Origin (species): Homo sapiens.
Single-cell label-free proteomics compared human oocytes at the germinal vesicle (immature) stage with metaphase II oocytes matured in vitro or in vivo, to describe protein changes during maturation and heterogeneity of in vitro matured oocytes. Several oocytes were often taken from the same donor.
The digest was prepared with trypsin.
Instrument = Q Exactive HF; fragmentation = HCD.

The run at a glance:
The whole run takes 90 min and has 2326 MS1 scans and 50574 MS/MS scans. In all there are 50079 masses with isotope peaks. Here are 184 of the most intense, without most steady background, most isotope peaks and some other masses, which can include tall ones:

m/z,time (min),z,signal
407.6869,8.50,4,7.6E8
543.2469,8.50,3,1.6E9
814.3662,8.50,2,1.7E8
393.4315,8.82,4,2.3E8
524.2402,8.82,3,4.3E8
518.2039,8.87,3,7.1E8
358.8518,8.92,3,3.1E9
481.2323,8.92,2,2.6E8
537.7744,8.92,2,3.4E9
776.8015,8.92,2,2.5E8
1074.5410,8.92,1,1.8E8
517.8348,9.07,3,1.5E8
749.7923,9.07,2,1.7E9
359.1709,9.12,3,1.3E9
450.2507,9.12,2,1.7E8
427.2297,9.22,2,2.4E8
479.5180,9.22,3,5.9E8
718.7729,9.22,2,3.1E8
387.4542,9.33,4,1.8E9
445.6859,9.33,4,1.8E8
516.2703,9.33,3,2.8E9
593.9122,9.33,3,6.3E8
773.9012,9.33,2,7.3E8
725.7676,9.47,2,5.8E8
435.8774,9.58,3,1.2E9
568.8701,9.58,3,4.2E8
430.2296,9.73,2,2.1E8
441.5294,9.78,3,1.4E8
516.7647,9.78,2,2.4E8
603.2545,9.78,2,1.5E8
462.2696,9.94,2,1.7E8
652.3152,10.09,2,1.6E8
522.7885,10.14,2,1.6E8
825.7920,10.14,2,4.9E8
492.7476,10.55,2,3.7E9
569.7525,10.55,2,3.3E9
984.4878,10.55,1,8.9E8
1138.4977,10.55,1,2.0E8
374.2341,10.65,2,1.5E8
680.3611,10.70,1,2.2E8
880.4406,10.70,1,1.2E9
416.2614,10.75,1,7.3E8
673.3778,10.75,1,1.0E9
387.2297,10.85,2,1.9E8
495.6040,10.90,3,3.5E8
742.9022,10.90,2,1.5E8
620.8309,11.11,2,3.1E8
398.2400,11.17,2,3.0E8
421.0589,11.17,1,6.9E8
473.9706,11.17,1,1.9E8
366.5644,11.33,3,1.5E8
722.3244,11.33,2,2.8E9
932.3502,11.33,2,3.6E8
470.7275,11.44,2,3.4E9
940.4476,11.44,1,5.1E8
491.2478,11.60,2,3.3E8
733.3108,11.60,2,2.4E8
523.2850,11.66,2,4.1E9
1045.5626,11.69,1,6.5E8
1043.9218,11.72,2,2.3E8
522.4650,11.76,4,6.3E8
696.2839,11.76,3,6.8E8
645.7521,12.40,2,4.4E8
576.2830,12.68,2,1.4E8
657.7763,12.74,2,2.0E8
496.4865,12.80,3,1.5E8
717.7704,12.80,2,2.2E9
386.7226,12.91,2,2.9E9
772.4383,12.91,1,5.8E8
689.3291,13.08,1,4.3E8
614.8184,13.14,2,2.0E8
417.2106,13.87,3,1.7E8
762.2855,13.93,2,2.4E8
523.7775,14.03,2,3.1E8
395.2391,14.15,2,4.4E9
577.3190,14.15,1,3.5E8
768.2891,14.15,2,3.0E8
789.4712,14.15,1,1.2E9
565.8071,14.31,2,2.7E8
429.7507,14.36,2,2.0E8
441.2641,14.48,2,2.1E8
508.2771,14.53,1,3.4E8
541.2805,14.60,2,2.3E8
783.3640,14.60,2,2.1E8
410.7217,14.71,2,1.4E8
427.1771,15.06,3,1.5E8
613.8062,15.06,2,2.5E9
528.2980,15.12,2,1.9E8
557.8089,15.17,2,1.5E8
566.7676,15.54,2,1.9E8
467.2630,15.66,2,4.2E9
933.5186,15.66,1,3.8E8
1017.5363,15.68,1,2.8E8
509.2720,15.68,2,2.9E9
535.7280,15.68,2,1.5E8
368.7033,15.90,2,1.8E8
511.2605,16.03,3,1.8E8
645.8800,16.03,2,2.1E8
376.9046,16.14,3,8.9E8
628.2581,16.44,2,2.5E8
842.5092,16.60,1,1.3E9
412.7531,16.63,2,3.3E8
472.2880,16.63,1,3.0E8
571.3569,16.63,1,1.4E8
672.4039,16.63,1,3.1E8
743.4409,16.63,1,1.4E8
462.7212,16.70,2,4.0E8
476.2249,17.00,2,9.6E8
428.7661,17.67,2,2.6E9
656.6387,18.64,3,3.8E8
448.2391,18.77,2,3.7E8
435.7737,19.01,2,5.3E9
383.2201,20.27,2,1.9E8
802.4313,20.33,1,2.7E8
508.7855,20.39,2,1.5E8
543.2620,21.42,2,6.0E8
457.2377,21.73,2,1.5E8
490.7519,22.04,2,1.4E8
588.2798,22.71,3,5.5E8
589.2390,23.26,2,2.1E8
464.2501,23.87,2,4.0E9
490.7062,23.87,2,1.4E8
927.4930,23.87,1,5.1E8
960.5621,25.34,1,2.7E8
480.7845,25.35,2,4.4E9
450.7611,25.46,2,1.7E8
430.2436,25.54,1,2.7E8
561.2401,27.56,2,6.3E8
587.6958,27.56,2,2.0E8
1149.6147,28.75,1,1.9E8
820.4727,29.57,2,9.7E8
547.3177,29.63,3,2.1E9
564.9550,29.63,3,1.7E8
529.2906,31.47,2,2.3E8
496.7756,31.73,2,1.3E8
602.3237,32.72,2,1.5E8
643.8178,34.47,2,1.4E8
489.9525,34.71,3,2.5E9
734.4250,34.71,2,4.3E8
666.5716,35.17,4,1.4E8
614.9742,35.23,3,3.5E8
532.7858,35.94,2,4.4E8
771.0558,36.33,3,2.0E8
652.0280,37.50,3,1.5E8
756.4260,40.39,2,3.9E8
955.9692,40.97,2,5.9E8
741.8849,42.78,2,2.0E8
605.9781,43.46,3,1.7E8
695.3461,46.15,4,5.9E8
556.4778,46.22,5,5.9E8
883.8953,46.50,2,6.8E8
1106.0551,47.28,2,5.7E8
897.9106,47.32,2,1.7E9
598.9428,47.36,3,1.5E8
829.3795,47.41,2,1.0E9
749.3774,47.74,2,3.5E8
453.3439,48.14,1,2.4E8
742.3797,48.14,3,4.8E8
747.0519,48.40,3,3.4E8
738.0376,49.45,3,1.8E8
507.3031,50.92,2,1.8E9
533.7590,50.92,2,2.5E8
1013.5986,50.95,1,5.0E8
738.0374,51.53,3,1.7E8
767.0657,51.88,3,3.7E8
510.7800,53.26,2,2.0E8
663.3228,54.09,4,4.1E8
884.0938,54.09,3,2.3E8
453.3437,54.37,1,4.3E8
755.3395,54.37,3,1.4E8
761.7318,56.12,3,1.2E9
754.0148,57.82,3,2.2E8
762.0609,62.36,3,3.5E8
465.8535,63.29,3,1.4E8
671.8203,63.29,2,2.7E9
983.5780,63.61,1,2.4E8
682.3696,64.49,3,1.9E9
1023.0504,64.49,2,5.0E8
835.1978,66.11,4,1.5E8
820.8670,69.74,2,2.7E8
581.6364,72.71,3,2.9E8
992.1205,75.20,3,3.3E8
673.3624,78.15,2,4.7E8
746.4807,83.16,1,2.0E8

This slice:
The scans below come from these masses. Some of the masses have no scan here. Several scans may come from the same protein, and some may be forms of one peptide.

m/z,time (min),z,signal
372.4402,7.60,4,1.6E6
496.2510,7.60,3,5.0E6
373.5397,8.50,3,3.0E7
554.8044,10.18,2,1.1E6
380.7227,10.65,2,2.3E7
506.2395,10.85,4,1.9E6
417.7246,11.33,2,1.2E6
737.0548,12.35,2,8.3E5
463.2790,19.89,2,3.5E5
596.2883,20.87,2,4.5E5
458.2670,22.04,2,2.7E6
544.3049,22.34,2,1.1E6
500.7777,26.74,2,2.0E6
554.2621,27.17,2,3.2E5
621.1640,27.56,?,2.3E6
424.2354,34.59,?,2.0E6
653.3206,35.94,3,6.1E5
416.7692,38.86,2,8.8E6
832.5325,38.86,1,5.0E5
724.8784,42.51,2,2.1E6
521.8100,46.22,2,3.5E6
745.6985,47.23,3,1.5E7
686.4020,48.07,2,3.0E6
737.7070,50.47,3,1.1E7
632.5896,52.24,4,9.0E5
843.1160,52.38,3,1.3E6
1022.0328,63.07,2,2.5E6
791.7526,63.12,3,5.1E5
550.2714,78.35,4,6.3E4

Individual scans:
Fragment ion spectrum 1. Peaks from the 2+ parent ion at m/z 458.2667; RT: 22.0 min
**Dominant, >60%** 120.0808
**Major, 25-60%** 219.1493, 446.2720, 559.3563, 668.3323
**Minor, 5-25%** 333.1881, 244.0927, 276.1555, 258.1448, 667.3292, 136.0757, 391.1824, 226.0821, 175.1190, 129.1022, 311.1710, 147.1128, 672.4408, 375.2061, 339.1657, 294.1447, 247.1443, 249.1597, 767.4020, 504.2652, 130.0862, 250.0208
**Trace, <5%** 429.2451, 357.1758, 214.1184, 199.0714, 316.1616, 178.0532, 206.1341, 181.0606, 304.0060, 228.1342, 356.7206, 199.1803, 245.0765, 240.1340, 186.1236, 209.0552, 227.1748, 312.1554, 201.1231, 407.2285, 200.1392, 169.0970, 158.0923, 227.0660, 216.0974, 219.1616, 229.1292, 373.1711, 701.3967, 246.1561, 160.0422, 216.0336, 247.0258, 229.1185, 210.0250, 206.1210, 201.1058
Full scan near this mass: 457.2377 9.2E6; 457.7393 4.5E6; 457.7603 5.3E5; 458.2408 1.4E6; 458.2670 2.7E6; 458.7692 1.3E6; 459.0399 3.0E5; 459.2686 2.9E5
Ion assignments:
y1 175.1190
y2 246.1561
y3 333.1881
y4 446.2720
y5 559.3563
y6 672.4408
b2 244.0927
b3 357.1758
y1-NH3 158.0923
y2-NH3 229.1292
y3-NH3 316.1616
y4-NH3 429.2451
b2-H2O 226.0821
b2-NH3 227.0660
b3-H2O 339.1657
a2 216.0974
Peptide call: ENILLSAR
Posterior probability: 99%
From: Poly(A)-specific ribonuclease PNLDC1 (PNLDC1, Q8NA58)

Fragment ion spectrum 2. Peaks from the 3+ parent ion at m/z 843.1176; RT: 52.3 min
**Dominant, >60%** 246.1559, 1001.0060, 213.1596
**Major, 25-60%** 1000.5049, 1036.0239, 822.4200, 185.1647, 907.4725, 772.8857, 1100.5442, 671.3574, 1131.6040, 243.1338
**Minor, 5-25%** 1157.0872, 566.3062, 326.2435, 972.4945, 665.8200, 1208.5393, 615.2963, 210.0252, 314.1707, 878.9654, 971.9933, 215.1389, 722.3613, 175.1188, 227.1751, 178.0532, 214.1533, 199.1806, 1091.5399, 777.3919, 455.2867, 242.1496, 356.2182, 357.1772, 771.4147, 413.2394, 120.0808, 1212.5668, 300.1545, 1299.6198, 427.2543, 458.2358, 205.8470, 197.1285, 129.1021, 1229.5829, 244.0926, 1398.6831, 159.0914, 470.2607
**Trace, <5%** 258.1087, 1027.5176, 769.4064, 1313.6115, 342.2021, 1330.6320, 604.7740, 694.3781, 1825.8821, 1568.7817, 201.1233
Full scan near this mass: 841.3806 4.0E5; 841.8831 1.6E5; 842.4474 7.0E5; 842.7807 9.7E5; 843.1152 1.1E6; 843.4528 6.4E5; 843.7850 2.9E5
Ion assignments:
y1 175.1188
y9 1131.6040
y9²⁺ 566.3062
y13²⁺ 771.4147
b2 242.1496
b6-NH3 694.3781
a2 214.1533
imm(F) 120.0808
Peptide call: QILENLSTSPLAEPPHFVEHIR
Posterior probability: 60%
From: Protein N-terminal asparagine amidohydrolase (NTAN1, Q96AB6), if the peptide is right

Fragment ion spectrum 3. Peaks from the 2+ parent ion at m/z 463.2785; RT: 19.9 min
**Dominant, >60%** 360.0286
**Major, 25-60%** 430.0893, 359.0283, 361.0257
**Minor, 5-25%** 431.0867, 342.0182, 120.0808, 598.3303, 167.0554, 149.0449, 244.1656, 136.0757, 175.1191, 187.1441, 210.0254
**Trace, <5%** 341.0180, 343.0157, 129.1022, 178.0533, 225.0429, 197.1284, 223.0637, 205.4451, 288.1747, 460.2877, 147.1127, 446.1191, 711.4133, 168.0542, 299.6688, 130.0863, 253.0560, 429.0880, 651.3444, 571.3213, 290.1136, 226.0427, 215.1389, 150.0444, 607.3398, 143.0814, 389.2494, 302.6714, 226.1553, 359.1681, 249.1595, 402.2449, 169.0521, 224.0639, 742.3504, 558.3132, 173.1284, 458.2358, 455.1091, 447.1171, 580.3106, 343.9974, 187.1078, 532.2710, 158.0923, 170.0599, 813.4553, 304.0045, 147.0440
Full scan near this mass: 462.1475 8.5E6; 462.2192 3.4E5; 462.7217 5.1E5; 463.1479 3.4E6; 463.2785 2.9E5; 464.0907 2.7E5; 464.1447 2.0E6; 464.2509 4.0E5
Ion assignments: none
Peptide call: no confident match

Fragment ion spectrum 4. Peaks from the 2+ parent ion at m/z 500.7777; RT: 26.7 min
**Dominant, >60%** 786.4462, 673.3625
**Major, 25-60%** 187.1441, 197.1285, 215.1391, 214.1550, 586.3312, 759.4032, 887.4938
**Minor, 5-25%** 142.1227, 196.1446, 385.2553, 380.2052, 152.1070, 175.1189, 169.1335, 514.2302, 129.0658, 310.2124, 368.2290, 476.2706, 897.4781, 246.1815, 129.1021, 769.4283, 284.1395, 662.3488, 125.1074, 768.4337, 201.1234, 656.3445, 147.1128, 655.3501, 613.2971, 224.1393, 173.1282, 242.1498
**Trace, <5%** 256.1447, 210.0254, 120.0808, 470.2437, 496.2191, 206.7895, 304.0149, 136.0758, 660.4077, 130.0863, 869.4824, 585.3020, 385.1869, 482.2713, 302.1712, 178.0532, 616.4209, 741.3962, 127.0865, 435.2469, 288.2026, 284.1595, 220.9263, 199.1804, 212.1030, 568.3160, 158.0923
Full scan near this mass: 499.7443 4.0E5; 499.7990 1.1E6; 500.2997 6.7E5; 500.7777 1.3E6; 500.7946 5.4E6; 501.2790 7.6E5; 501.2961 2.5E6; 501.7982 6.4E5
Ion assignments:
y1 147.1128
y2 246.1815
y4 476.2706
y5 662.3488
y6 759.4032
y6²⁺ 380.2052
b2 242.1498
y1-H2O 129.1021
y1-NH3 130.0863
y6-H2O 741.3962
b2-H2O 224.1393
a2 214.1550
Peptide call: QIPWTEVK
Posterior probability: 99%
From: NACHT, LRR and PYD domains-containing protein 4 (NLRP4, Q96MN2)

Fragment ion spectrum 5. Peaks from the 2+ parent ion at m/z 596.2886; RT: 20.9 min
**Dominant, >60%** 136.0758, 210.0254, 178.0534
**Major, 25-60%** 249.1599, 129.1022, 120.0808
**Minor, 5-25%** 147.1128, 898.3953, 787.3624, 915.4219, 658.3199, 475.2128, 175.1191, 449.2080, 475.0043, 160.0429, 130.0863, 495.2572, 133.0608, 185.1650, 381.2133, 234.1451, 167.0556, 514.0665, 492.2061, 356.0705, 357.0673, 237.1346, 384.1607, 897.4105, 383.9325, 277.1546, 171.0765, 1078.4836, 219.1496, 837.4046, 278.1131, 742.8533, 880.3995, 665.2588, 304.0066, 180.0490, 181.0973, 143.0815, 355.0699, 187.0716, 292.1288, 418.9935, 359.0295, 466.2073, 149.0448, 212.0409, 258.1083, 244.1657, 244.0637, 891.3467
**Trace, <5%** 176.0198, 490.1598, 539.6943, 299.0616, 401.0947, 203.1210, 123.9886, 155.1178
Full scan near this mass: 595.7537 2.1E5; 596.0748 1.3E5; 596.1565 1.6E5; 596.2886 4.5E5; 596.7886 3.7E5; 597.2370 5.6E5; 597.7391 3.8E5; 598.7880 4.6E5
Ion assignments:
y1 147.1128
y2 234.1451
y3 381.2133
y4 495.2572
y5 658.3199
y6 787.3624
y7 915.4219
y8 1078.4836
b2 277.1546
y1-H2O 129.1022
y1-NH3 130.0863
y7-H2O 897.4105
y7-NH3 898.3953
y7-H2O²⁺ 449.2080
a2 249.1599
internal QE 258.1083
internal YN 278.1131
internal YQ 292.1288
imm(F) 120.0808
imm(Y) 136.0758
Peptide call: LYQEYNFSK
Posterior probability: 99%
From: E3 ubiquitin-protein ligase CCNB1IP1 (CCNB1IP1, Q9NPC3)

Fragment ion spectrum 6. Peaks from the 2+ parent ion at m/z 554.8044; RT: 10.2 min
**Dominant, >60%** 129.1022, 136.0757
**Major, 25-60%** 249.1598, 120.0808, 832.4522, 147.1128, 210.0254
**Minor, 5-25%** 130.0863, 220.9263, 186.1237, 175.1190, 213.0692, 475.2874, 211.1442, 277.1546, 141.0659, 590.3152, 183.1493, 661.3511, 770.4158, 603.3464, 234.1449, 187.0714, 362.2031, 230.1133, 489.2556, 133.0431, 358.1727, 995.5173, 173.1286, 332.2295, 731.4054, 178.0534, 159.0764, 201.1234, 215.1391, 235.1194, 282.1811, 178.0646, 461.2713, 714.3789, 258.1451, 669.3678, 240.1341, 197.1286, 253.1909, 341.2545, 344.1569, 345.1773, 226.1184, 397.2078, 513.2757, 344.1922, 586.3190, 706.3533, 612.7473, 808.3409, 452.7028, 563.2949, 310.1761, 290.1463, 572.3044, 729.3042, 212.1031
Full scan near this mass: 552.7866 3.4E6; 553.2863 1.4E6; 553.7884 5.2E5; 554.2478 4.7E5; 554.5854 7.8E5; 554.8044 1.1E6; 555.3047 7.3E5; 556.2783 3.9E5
Ion assignments:
y1 147.1128
y2 234.1449
y3 362.2031
y4 475.2874
y5 603.3464
y6 731.4054
y7 832.4522
y8 995.5173
b2 277.1546
y1-H2O 129.1022
y1-NH3 130.0863
y3-H2O 344.1922
y3-NH3 345.1773
y5-NH3 586.3190
y6-NH3 714.3789
y8-H2O²⁺ 489.2556
a2 249.1598
internal TQQ 358.1727
imm(Y) 136.0757
Peptide call: IYTQQIQSK
Posterior probability: 99%
From: E3 ubiquitin-protein ligase CCNB1IP1 (CCNB1IP1, Q9NPC3)

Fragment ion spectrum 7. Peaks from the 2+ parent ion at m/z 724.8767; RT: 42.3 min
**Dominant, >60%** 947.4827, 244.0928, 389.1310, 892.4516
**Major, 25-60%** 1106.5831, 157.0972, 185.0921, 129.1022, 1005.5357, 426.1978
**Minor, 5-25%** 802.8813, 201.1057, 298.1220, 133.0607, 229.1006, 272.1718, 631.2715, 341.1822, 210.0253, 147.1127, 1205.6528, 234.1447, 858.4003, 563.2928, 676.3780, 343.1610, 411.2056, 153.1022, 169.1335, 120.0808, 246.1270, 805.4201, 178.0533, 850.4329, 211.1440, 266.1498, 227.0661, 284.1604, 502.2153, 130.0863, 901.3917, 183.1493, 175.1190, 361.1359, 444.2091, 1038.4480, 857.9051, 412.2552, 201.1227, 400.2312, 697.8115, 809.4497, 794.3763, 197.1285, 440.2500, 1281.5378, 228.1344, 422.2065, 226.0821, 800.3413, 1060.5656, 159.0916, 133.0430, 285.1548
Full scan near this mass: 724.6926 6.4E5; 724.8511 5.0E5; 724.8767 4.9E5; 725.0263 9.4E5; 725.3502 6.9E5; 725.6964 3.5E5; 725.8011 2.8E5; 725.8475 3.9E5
Ion assignments:
y1 175.1190
y2 272.1718
y3 400.2312
y4 563.2928
y5 676.3780
y6 805.4201
y7 892.4516
y8 1005.5357
y9 1106.5831
y10 1205.6528
b2 244.0928
b3 343.1610
b4 444.2091
b2-H2O 226.0821
b2-NH3 227.0661
b4-H2O 426.1978
Peptide call: DQVTISEIYQPR
Posterior probability: 99%
From: NACHT, LRR and PYD domains-containing protein 4 (NLRP4, Q96MN2)
Probable second peptide in the scan: SPVGVQPILNEHTFC[Carbamidomethyl]AGMSK/3 at m/z 724.69, with y1 147.1127, b2 185.0921, y2 234.1447, b3 284.1604, b4 341.1822, y4 422.2065, b5 440.2500, y7 800.3413, y8 901.3917, y9 1038.4480, y11 1281.5378

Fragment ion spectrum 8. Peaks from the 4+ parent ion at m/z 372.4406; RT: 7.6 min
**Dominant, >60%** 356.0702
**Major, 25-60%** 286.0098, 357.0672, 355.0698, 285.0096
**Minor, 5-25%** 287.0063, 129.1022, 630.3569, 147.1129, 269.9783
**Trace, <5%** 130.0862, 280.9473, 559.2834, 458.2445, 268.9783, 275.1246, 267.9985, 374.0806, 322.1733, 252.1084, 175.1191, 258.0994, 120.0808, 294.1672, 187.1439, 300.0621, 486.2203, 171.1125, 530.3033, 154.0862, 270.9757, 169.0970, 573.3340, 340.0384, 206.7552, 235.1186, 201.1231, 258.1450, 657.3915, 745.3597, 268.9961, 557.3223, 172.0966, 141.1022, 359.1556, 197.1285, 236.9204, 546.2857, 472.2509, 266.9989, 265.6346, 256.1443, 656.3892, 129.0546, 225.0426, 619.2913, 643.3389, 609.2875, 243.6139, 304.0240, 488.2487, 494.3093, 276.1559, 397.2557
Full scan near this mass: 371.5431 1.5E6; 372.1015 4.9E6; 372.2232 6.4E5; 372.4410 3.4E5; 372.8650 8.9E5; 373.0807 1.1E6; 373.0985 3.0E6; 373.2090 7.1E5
Ion assignments:
y1 147.1129
y2 276.1559
y5 619.2913
y8²⁺ 458.2445
y1-H2O 129.1022
y1-NH3 130.0862
y2-H2O 258.1450
Peptide call: NVDKDPAKEDVEK
Posterior probability: 90%
From: SWI/SNF-related matrix-associated actin-dependent regulator of chromatin subfamily A member 2 (SMARCA2, P51531)

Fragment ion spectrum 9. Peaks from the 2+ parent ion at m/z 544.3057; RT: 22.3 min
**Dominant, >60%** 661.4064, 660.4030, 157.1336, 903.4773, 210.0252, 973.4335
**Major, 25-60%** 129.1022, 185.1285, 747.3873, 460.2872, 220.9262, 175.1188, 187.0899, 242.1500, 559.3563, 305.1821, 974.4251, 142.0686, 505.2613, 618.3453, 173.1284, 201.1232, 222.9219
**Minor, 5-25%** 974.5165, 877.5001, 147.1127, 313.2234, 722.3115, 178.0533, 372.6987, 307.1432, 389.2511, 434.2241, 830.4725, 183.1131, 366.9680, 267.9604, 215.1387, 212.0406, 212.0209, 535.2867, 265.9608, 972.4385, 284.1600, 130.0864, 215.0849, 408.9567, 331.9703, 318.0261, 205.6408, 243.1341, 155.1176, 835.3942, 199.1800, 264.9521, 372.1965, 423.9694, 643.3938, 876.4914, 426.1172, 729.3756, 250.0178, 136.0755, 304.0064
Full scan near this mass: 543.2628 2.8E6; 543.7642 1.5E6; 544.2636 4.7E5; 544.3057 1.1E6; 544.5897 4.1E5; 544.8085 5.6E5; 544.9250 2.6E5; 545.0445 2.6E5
Ion assignments:
y1 147.1127
y3 305.1821
y4 434.2241
y5 505.2613
y6 618.3453
y7 747.3873
y9 903.4773
y10 974.5165
b2 185.1285
b3 242.1500
y1-H2O 129.1022
y1-NH3 130.0864
y7-H2O 729.3756
a2 157.1336
Peptide call: LAGVELAETGK
Posterior probability: 99%
From: Protein C3orf33 (C3orf33, Q6P1S2)

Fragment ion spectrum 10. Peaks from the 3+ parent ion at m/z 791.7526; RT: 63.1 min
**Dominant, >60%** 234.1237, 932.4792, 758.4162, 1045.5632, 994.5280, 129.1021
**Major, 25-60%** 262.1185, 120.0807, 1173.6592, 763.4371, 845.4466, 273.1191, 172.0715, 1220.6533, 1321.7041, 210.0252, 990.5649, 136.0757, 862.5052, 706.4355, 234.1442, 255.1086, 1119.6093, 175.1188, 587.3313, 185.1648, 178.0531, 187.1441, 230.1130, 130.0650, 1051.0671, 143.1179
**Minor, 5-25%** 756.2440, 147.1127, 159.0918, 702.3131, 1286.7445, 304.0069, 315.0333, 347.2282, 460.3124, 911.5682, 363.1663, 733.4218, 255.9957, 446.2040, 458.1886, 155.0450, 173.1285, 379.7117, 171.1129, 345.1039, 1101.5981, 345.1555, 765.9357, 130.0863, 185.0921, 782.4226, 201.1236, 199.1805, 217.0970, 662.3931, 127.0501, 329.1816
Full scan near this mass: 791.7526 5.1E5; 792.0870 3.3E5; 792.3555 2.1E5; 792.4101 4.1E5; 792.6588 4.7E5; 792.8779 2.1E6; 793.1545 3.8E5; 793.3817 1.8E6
Ion assignments:
y1 175.1188
y7 758.4162
y7²⁺ 379.7117
y8 845.4466
y9 932.4792
y10 1045.5632
y11 1173.6592
y11²⁺ 587.3313
y12 1286.7445
y14²⁺ 765.9357
y18²⁺ 994.5280
y19²⁺ 1051.0671
y20²⁺ 1101.5981
b2 172.0715
b3 273.1191
b2-NH3 155.0450
b3-H2O 255.1086
internal NTL 329.1816
internal DND 345.1039
internal LDND 458.1886
Peptide call: GNTLDNDIMLIKLSSPATLNSR
Posterior probability: 99%
From: Trypsin (P00761, Sus scrofa), a common contaminant

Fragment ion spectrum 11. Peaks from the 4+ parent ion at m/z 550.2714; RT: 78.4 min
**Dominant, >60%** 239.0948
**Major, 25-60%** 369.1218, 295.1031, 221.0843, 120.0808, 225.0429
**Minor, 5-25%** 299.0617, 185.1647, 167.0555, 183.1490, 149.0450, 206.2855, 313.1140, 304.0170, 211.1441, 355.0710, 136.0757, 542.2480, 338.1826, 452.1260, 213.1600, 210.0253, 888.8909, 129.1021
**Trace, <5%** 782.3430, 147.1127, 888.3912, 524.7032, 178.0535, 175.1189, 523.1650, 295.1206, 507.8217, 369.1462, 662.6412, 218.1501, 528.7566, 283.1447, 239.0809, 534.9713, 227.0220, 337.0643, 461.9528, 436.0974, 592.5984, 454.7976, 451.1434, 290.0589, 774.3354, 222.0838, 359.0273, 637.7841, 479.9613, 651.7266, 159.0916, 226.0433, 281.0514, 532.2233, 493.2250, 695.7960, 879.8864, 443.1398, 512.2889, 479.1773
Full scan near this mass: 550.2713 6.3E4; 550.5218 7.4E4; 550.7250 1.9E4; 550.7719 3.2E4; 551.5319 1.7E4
Ion assignments:
y1 175.1189
y2 338.1826
y7 782.3430
y9²⁺ 524.7032
y11²⁺ 637.7841
y14²⁺ 774.3354
y16²⁺ 888.3912
b2 213.1600
y16-NH3²⁺ 879.8864
a2 185.1647
imm(Y) 136.0757
y16²⁺+i 888.8909
Peptide call: LVPLLDTGDIIIDGGNSEYR plus a calcium ion in place of two protons (+37.947 Da), site not determined
Posterior probability: 40%
From: 6-phosphogluconate dehydrogenase, decarboxylating (PGD, P52209), if the peptide is right

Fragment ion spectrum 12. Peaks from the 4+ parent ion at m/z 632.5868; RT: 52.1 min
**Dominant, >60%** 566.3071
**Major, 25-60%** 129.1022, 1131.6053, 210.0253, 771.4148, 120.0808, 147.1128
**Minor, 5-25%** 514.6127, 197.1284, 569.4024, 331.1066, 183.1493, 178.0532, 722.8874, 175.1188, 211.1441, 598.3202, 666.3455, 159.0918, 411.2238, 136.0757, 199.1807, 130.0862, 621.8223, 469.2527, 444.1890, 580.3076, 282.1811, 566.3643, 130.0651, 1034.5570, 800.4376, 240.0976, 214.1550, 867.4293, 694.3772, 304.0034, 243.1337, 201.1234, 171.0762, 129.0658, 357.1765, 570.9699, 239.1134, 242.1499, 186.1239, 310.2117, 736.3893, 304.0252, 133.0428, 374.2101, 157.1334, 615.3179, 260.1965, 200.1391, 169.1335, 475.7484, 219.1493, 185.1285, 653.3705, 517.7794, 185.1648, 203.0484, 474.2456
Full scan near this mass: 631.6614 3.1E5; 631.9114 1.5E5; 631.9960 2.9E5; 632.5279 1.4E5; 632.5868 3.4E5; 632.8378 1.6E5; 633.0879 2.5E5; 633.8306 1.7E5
Ion assignments:
y1 175.1188
y5 653.3705
y6 800.4376
y7²⁺ 469.2527
y8 1034.5570
y8²⁺ 517.7794
y9 1131.6053
y9²⁺ 566.3071
y11²⁺ 666.3455
y12²⁺ 722.8874
y13²⁺ 771.4148
y13³⁺ 514.6127
b2 242.1499
b5 598.3202
y10-H2O²⁺ 621.8223
b5-H2O 580.3076
b6-NH3 694.3772
a2 214.1550
internal LA-CO 157.1334
internal PL-CO 183.1493
internal LA 185.1285
internal LS 201.1234
internal PL 211.1441
internal LE 243.1337
internal PLA 282.1811
internal LEN 357.1765
internal PLAE 411.2238
imm(F) 120.0808
Peptide call: QILENLSTSPLAEPPHFVEHIR
Posterior probability: 99%
From: Protein N-terminal asparagine amidohydrolase (NTAN1, Q96AB6)

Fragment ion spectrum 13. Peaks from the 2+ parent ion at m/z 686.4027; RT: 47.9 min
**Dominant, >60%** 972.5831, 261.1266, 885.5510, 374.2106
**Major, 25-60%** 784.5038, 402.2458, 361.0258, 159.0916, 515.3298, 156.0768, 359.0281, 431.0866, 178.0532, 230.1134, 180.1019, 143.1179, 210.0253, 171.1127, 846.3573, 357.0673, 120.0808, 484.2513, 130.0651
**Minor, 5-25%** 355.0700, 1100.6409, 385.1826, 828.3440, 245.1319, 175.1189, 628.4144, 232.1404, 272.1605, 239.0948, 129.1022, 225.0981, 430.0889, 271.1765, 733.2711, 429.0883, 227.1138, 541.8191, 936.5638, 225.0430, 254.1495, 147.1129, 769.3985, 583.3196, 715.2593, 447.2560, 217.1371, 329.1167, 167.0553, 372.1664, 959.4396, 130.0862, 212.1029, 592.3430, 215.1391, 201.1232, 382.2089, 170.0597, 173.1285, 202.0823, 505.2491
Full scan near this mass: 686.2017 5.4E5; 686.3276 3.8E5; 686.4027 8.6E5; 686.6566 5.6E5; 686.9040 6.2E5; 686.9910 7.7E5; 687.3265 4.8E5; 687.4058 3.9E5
Ion assignments:
y1 175.1189
y2 232.1404
y4 402.2458
y5 515.3298
y6 628.4144
y8 784.5038
y9 885.5510
y10 972.5831
y11 1100.6409
b2 171.1127
b3 272.1605
y11-H2O²⁺ 541.8191
y12-H2O²⁺ 592.3430
b3-H2O 254.1495
b4-H2O 382.2089
a2 143.1179
Peptide call: GLTQSTVGIIGLGR
Posterior probability: 99%
From: Glyoxylate reductase/hydroxypyruvate reductase (GRHPR, Q9UBQ7)

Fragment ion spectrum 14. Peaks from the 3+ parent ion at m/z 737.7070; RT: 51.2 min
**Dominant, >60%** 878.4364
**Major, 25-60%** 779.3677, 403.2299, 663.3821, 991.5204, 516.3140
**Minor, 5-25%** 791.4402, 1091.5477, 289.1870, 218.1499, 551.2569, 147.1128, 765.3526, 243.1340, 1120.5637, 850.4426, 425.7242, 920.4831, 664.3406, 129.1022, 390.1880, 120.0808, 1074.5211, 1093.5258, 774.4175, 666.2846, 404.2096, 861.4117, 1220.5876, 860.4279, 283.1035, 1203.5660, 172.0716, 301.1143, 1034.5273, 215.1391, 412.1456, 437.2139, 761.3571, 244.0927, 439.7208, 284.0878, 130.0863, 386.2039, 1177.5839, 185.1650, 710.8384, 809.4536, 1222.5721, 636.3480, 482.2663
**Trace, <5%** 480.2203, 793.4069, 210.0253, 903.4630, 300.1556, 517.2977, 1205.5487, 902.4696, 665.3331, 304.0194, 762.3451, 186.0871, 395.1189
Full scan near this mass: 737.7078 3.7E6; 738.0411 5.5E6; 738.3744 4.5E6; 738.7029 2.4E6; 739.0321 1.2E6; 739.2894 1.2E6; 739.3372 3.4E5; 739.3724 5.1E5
Ion assignments:
y1 147.1128
y2 218.1499
y3 289.1870
y4 403.2299
y5 516.3140
y6 663.3821
y7 791.4402
y8 920.4831
y9 1034.5273
y10 1091.5477
y11 1220.5876
b3 300.1556
b4 437.2139
b5 551.2569
b6 664.3406
b7 779.3677
b7²⁺ 390.1880
b8 878.4364
b8²⁺ 439.7208
b9 991.5204
b10 1120.5637
b11 1177.5839
b13²⁺ 710.8384
y1-H2O 129.1022
y1-NH3 130.0863
y4-NH3 386.2039
y7-NH3 774.4175
y8-H2O 902.4696
y8-NH3 903.4630
y10-NH3 1074.5211
y11-NH3 1203.5660
b7-H2O 761.3571
b7-NH3 762.3451
b8-H2O 860.4279
b8-NH3 861.4117
a6 636.3480
a8 850.4426
internal GN 172.0716
internal NA 186.0871
internal LE-CO 215.1391
internal LE 243.1340
internal NE 244.0927
internal EGN-H2O 283.1035
internal EGN 301.1143
internal HNID 480.2203
imm(F) 120.0808
Peptide call: LGEHNIDVLEGNEQFINAAK
Posterior probability: 99%
From: Trypsin (P00761, Sus scrofa), a common contaminant

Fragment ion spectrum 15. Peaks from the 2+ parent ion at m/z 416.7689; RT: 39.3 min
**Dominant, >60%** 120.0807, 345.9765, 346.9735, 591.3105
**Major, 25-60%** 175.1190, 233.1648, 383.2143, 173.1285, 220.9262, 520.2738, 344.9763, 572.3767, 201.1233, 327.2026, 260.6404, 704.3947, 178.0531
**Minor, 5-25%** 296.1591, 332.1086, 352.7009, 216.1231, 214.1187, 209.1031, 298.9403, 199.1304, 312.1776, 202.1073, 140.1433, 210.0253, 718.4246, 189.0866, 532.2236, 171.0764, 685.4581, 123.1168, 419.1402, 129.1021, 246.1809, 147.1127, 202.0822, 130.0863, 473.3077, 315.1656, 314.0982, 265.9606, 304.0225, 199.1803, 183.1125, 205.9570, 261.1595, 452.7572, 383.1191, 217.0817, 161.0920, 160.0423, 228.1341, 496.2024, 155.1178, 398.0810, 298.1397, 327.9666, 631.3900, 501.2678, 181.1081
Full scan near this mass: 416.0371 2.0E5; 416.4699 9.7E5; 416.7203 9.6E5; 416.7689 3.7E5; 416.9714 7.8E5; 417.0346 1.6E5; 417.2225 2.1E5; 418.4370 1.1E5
Ion assignments:
y1 147.1127
y2 246.1809
y4 473.3077
y5 572.3767
y6 685.4581
b2 261.1595
y1-H2O 129.1021
y1-NH3 130.0863
a2 233.1648
imm(F) 120.0807
Peptide call: FLVNLVK
Posterior probability: 95%
From: Afamin (AFM, P43652)
Probable second peptide in the scan: LSTDDLNSLIAHAHR/4 at m/z 416.47, with y1 175.1190, b2 201.1233, y2 312.1776, y3 383.2143, y4 520.2738, b5 532.2236, y5 591.3105, y6 704.3947

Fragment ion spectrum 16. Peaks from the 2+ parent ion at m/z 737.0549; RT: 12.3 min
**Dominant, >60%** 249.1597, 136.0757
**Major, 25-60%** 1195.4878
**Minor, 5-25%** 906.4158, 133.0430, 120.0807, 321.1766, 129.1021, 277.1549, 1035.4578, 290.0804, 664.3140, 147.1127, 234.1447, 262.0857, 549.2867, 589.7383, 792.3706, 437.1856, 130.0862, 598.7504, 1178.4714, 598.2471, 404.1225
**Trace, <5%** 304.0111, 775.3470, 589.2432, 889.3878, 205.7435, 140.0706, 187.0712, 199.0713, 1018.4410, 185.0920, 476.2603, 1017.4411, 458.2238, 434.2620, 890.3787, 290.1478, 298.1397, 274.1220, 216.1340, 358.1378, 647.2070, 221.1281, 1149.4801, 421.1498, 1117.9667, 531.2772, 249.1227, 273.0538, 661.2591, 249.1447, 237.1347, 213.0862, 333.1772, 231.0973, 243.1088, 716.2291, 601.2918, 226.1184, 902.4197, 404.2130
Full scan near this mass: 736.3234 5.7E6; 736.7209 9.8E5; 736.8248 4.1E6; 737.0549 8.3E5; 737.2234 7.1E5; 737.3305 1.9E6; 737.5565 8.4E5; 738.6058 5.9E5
Ion assignments: none
Peptide call: no reliable match

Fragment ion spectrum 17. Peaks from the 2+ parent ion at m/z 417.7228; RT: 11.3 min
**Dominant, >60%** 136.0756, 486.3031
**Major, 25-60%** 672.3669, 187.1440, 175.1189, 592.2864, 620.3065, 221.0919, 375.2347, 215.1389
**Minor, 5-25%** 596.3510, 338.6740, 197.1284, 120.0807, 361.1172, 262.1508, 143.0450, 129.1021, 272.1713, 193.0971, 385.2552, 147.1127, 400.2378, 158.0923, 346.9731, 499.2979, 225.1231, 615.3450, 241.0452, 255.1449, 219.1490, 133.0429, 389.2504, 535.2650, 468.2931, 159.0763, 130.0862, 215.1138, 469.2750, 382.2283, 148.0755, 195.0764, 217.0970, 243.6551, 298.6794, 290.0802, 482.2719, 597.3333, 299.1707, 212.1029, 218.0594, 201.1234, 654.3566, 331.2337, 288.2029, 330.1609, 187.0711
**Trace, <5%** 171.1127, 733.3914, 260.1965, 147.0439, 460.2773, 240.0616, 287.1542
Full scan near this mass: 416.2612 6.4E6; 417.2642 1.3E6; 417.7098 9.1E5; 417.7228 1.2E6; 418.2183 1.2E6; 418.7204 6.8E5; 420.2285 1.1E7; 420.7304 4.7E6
Ion assignments:
y1 147.1127
y2 260.1965
y3 331.2337
y4 460.2773
y5 620.3065
y6 733.3914
b2 215.1389
y1-H2O 129.1021
y1-NH3 130.0862
b2-H2O 197.1284
a2 187.1440
imm(C(cam)) 133.0429
Peptide call: TLC[Carbamidomethyl]EALK
Posterior probability: 99%
From: NACHT, LRR and PYD domains-containing protein 4 (NLRP4, Q96MN2)

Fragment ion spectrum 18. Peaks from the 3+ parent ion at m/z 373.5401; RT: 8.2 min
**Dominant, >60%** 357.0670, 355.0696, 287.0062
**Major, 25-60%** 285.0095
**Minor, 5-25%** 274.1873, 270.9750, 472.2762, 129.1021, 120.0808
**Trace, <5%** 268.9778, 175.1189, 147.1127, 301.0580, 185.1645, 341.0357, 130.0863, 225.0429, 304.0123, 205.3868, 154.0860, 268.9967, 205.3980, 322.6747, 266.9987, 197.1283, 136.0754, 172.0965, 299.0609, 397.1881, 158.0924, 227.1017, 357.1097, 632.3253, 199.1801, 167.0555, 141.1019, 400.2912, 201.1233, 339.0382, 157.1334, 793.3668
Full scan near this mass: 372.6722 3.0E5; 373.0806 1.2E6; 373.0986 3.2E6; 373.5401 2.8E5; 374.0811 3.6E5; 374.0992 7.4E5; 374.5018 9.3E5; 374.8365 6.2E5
Ion assignments:
y1 175.1189
y7 793.3668
y7²⁺ 397.1881
y1-NH3 158.0924
a2 185.1645
Peptide call: LVIADTGHHR
Posterior probability: 45%
From: NHL repeat-containing protein 2 (NHLRC2, Q8NBF2), if the peptide is right

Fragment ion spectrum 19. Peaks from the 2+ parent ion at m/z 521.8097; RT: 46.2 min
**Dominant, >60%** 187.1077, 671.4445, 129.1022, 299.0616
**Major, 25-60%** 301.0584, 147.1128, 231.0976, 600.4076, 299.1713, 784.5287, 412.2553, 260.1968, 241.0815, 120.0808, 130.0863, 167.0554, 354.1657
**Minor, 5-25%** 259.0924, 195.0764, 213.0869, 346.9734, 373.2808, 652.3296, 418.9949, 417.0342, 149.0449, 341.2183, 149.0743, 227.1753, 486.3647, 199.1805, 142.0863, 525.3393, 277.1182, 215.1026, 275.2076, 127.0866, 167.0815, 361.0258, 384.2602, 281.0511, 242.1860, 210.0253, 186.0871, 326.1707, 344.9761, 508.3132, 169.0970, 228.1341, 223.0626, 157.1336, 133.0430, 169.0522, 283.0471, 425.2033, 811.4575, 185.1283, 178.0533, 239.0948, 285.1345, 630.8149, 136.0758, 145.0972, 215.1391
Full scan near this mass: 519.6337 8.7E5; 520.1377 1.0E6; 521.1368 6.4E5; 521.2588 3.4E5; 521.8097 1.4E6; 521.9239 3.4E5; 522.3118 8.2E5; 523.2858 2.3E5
Ion assignments:
y1 147.1128
y2 260.1968
y3 373.2808
y4 486.3647
y5 600.4076
y6 671.4445
y7 784.5287
b2 259.0924
y1-H2O 129.1022
y1-NH3 130.0863
y2-H2O 242.1860
b2-H2O 241.0815
b3-H2O 354.1657
b4-H2O 425.2033
b6-H2O 652.3296
a2 231.0976
internal LAN 299.1713
internal NLL 341.2183
internal LANL 412.2553
Peptide call: EELANLLIK
Posterior probability: 99%
From: NACHT, LRR and PYD domains-containing protein 4 (NLRP4, Q96MN2)

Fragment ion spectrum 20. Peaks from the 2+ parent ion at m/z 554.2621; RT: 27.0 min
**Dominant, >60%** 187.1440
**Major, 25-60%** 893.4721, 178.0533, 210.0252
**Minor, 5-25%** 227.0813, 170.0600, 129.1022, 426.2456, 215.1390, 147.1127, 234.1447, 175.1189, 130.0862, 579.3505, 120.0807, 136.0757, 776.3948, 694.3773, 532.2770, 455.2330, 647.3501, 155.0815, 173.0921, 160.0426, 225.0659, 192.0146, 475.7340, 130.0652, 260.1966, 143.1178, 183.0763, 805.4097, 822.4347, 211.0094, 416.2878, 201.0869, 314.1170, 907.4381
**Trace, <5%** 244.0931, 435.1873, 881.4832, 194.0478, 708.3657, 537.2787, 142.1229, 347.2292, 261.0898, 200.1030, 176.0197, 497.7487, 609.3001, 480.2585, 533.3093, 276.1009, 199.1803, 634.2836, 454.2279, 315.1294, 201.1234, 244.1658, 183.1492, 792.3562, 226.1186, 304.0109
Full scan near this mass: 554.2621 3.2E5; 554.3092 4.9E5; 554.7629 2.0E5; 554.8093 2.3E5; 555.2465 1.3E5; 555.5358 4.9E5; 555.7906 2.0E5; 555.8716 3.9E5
Ion assignments:
y1 147.1127
y2 234.1447
y3 347.2292
y4 533.3093
y5 647.3501
y6 776.3948
y7 907.4381
b2 201.0869
y1-H2O 129.1022
y1-NH3 130.0862
b2-H2O 183.0763
b3-H2O 314.1170
a2 173.0921
Peptide call: EAMENWISK
Posterior probability: 99%
From: WD repeat, SAM and U-box domain-containing protein 1 (WDSUB1, Q8N9V3)
Probable second peptide in the scan: TIAQDYGVLK/2 at m/z 554.31, with b2 215.1390, y2 260.1966, y4 416.2878, y5 579.3505, y6 694.3773, y7 822.4347, y8 893.4721

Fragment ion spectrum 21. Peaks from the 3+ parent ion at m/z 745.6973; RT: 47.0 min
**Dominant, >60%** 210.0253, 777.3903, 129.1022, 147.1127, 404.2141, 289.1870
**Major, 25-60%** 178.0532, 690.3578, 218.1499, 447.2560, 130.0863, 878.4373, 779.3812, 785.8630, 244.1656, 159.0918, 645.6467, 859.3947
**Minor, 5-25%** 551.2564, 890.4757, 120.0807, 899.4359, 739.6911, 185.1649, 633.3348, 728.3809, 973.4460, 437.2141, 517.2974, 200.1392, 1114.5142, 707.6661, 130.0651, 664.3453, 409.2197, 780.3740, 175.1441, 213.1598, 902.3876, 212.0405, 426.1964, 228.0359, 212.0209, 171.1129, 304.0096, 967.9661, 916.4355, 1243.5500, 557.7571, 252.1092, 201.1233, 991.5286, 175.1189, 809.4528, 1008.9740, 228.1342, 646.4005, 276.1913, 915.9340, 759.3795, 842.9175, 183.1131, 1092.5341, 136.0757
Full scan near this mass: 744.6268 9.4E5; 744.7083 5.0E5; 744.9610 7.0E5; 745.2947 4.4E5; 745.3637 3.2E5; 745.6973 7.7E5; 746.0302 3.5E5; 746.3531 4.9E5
Compared with scan 14, this peptide measures about 23.97 Da heavier. Shared peaks include scan 14's b4, b5, b6, b8, b9, y1, y2 and y3.
Ion assignments:
y1 147.1127
y2 218.1499
y3 289.1870
y15²⁺ 842.9175
b2 171.1129
b4 437.2141
b5 551.2564
b6 664.3453
b8 878.4373
b9 991.5286
y1-H2O 129.1022
y1-NH3 130.0863
y2-H2O 200.1392
y2-NH3 201.1233
a4 409.2197
parent-H2O³⁺ 739.6911
imm(F) 120.0807
Peptide call: LGEHNIDVLEGNEQFINAAK and an aluminium ion in place of three protons (+23.958 Da), position not fixed by the fragments
Posterior probability: 90%
From: Trypsin (P00761, Sus scrofa), a common contaminant

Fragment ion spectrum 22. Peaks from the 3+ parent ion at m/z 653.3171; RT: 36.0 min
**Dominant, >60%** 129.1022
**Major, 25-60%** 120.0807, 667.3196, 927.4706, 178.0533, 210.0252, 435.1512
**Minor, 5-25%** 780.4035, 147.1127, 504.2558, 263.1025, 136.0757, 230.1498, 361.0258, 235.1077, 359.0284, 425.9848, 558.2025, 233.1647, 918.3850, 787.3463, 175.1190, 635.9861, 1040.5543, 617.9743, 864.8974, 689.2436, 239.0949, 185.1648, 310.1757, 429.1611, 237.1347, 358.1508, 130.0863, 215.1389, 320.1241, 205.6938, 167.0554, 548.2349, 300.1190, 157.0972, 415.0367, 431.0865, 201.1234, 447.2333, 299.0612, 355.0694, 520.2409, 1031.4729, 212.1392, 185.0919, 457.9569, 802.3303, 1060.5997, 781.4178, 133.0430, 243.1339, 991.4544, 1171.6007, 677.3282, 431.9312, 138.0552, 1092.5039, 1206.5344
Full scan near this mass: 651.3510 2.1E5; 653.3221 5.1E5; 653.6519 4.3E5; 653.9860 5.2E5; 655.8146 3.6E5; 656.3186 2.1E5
Ion assignments:
y1 147.1127
y2 310.1757
y3 447.2333
y4 504.2558
y5 667.3196
y6 780.4035
y7 927.4706
y8 1040.5543
y9 1171.6007
y14²⁺ 864.8974
b2 230.1498
b7 787.3463
b8 918.3850
b9 1031.4729
y1-H2O 129.1022
y1-NH3 130.0863
b2-H2O 212.1392
internal PSD 300.1190
internal YGH 358.1508
internal PSDE 429.1611
internal PSDEE 558.2025
internal PSDEEM 689.2436
imm(F) 120.0807
imm(Y) 136.0757
Peptide call: TKPSDEEMLFIYGHYK
Posterior probability: 99%
From: Acyl-CoA-binding protein (DBI, P07108)

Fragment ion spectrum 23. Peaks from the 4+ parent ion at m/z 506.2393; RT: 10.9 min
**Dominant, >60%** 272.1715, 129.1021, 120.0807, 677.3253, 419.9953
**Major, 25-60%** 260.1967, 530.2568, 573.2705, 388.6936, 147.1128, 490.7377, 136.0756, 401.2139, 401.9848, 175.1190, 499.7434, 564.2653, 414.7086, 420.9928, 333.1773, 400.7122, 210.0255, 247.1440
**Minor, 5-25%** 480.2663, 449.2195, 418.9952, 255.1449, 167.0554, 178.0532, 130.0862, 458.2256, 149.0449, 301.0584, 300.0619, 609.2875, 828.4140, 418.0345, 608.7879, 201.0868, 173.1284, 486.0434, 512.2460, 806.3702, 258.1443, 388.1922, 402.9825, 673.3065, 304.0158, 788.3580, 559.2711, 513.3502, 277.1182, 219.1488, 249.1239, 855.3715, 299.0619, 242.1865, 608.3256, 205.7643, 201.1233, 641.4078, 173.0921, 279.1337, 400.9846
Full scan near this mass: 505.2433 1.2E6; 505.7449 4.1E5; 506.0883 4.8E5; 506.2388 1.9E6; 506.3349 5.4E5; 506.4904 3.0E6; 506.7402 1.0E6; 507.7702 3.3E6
Ion assignments:
y1 175.1190
y2 272.1715
y3 401.2139
y4 530.2568
y5 677.3253
y6 806.3702
b4 480.2663
b5 608.3256
b6²⁺ 333.1773
b7 828.4140
b7²⁺ 414.7086
b8²⁺ 458.2256
b10²⁺ 573.2705
b11²⁺ 608.7879
b12²⁺ 673.3065
y2-NH3 255.1449
y4-H2O 512.2460
y6-H2O 788.3580
b2-NH3²⁺ 120.0807
b8-H2O²⁺ 449.2195
b9-H2O²⁺ 499.7434
b10-H2O²⁺ 564.2653
internal EA-CO 173.0921
internal EA 201.0868
internal EF-CO 249.1239
internal EF 277.1182
imm(Y) 136.0756
b11²⁺+i 609.2875
Peptide call: RVSHQGYSTEAEFEEPR
Posterior probability: 99%
From: Alpha-2-macroglobulin receptor-associated protein (LRPAP1, P30533)

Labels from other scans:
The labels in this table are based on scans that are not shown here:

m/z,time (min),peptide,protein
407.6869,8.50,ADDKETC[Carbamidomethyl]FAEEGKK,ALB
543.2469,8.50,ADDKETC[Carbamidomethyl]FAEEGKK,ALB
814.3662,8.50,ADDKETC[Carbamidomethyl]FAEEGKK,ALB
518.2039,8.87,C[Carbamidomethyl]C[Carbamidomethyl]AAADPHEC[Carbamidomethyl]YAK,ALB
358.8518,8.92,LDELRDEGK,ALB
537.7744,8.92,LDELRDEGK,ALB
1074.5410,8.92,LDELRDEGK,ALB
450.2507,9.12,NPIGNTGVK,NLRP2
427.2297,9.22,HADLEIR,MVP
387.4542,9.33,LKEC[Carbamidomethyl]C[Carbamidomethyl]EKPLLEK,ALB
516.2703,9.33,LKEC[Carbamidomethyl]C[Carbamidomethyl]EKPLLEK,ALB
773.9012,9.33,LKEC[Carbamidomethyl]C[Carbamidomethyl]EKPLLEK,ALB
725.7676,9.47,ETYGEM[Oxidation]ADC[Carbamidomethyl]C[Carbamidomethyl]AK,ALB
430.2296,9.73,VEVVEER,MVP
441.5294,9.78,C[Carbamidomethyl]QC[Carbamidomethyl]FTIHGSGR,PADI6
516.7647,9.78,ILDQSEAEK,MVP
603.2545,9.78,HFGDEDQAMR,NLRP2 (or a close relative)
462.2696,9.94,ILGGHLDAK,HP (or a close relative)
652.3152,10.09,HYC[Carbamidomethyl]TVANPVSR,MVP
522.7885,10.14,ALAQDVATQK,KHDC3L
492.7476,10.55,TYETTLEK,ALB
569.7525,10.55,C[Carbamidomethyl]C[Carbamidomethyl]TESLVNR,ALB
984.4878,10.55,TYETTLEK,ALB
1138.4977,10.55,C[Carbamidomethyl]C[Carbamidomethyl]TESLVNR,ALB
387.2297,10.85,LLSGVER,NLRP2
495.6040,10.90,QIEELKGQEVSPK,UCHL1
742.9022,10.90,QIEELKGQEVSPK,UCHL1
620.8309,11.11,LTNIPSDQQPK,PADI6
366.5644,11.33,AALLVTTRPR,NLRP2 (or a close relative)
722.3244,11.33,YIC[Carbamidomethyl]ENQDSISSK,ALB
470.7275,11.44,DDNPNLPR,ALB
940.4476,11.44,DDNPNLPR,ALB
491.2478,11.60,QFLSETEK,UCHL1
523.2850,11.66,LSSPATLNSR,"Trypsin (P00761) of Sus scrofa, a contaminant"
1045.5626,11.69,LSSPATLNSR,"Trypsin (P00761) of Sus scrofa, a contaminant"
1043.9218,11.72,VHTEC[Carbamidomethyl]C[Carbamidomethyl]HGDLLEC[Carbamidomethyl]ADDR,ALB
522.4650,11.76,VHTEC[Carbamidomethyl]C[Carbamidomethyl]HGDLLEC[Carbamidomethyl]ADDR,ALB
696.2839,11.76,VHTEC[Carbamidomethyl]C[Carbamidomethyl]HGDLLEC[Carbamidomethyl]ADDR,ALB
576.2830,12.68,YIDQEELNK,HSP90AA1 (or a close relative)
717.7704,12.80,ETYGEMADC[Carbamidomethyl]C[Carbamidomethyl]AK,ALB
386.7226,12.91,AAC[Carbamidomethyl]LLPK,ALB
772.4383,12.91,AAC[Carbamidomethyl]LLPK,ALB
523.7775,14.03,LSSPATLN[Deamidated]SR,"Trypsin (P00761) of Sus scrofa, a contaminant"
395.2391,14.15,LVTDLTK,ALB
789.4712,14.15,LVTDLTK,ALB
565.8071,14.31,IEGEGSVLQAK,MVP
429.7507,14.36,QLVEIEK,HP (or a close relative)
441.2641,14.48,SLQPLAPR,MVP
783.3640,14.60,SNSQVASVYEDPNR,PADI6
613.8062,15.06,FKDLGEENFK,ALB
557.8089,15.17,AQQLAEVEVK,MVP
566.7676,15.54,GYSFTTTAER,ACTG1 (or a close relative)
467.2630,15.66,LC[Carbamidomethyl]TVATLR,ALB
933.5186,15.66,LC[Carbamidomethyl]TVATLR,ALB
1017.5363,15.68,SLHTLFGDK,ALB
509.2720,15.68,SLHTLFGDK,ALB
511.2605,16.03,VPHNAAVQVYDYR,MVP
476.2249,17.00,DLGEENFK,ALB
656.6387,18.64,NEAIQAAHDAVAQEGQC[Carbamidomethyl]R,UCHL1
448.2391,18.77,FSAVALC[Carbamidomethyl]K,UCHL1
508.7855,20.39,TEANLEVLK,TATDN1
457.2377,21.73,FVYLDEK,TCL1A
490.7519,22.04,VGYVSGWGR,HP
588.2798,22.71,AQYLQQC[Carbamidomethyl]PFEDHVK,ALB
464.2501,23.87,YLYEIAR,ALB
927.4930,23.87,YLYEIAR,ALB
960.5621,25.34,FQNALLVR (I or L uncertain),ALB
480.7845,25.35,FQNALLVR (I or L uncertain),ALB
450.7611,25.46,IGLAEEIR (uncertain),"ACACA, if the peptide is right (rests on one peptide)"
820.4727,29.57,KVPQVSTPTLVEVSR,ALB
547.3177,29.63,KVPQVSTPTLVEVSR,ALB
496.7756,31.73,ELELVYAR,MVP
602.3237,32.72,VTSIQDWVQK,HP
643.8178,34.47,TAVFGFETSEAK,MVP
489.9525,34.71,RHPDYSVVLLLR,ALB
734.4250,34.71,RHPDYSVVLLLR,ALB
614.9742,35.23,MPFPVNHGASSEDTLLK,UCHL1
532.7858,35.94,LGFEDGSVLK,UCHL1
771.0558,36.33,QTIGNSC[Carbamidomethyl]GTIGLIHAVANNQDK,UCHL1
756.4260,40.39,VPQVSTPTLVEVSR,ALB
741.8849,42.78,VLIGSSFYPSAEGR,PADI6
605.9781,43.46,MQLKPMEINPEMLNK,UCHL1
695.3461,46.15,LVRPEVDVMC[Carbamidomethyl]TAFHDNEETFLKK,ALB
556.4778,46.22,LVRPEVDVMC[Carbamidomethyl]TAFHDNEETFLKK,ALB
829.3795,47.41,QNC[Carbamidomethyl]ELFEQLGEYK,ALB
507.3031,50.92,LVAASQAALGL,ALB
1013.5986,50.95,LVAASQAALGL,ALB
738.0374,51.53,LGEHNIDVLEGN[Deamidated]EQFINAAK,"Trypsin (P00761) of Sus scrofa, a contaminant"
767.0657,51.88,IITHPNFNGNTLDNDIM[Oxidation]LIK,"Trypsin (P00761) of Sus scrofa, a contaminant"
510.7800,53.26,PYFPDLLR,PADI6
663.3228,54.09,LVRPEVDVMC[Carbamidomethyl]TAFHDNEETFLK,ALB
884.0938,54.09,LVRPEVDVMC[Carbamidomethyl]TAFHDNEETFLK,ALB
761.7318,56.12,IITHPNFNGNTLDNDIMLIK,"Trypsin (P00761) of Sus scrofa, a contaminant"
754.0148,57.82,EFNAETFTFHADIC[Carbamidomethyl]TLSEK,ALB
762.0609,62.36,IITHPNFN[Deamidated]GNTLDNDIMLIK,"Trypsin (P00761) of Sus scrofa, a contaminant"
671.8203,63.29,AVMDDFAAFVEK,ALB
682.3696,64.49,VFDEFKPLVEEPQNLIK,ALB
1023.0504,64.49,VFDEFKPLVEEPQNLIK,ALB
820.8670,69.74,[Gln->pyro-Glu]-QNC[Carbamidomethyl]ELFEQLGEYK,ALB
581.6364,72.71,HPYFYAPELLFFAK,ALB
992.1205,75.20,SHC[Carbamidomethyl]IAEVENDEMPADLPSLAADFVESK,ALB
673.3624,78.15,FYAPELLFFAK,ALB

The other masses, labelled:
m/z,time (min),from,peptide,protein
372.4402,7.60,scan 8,NVDKDPAKEDVEK,SMARCA2
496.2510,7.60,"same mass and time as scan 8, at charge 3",NVDKDPAKEDVEK,SMARCA2
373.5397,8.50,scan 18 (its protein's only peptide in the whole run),LVIADTGHHR (only a guess),"NHLRC2, if the peptide is right (rests on one peptide)"
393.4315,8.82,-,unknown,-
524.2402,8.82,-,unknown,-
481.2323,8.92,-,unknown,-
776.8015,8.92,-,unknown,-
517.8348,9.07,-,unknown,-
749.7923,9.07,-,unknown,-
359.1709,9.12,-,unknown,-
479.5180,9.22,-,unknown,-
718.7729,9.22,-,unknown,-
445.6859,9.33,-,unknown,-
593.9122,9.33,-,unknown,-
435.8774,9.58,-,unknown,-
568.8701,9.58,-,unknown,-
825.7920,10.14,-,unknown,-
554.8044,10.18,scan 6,IYTQQIQSK,CCNB1IP1
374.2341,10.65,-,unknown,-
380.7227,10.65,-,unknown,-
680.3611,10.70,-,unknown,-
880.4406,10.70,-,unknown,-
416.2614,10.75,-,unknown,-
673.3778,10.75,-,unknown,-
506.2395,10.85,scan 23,RVSHQGYSTEAEFEEPR,LRPAP1
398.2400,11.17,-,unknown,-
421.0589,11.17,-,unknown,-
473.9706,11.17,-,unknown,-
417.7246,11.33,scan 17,TLC[Carbamidomethyl]EALK,NLRP4
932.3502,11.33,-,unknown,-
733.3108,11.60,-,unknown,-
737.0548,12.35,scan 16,unknown,-
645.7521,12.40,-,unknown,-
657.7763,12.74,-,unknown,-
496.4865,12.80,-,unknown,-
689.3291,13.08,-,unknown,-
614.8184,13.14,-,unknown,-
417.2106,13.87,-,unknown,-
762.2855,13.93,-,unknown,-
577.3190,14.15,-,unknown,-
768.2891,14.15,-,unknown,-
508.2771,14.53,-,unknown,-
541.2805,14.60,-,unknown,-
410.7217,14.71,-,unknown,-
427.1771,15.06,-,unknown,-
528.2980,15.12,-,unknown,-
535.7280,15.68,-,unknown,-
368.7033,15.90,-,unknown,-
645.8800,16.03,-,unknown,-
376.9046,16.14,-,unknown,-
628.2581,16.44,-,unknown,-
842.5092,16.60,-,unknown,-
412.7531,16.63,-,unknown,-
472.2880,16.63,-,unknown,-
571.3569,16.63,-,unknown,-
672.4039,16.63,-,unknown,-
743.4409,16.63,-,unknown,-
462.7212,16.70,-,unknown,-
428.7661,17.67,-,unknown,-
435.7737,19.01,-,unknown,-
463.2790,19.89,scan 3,unknown,-
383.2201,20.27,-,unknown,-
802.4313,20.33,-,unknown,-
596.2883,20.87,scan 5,LYQEYNFSK,CCNB1IP1
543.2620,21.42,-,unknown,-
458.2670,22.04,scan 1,ENILLSAR,PNLDC1
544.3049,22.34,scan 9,LAGVELAETGK,C3orf33
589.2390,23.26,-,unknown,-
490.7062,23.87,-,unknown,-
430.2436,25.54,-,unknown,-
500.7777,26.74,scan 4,QIPWTEVK,NLRP4
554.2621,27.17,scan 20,EAMENWISK,WDSUB1
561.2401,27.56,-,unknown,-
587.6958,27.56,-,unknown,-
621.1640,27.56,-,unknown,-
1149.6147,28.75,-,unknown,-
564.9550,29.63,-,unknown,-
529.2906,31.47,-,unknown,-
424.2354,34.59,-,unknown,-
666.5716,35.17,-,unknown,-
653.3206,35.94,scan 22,TKPSDEEMLFIYGHYK,DBI
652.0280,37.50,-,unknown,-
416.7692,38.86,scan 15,FLVNLVK,AFM
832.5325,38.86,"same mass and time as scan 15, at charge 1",FLVNLVK,AFM
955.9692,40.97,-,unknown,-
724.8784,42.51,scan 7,DQVTISEIYQPR,NLRP4
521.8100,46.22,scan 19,EELANLLIK,NLRP4
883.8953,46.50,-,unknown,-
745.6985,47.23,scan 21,LGEHNIDVLEGNEQFINAAK + an aluminium ion in place of three protons (+23.958 Da) (site open),"Trypsin (P00761) of Sus scrofa, a contaminant"
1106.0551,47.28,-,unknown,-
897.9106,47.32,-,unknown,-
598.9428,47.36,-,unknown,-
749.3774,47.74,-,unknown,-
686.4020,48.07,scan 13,GLTQSTVGIIGLGR,GRHPR
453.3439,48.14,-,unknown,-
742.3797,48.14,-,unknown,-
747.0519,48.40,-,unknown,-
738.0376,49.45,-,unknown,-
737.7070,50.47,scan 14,LGEHNIDVLEGNEQFINAAK,"Trypsin (P00761) of Sus scrofa, a contaminant"
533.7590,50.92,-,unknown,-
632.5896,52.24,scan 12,QILENLSTSPLAEPPHFVEHIR,NTAN1
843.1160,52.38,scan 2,QILENLSTSPLAEPPHFVEHIR (uncertain),"NTAN1, if the peptide is right"
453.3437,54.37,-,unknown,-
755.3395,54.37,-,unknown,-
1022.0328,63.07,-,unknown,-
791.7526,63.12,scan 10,GNTLDNDIMLIKLSSPATLNSR,"Trypsin (P00761) of Sus scrofa, a contaminant"
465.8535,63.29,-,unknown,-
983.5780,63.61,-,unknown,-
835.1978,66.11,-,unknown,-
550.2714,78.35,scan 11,LVPLLDTGDIIIDGGNSEYR + a calcium ion in place of two protons (+37.947 Da) (site open) (only a guess),"PGD, if the peptide is right"
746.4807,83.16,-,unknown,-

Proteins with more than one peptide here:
- Scans 4, 7, 17 and 19: 4 peptides of NACHT, LRR and PYD domains-containing protein 4 (NLRP4, Q96MN2). These scans cover residues 41-48, 53-61, 289-300 and 826-832 of its 994 residues.
- Scans 5 and 6: 2 peptides of E3 ubiquitin-protein ligase CCNB1IP1 (CCNB1IP1, Q9NPC3). These scans cover residues 105-113 and 124-132 of its 277 residues.
- Scans 10, 14 and 21: 2 peptides of Trypsin (P00761, Sus scrofa), a common contaminant. These scans cover residues 58-77 and 86-107 of its 231 residues.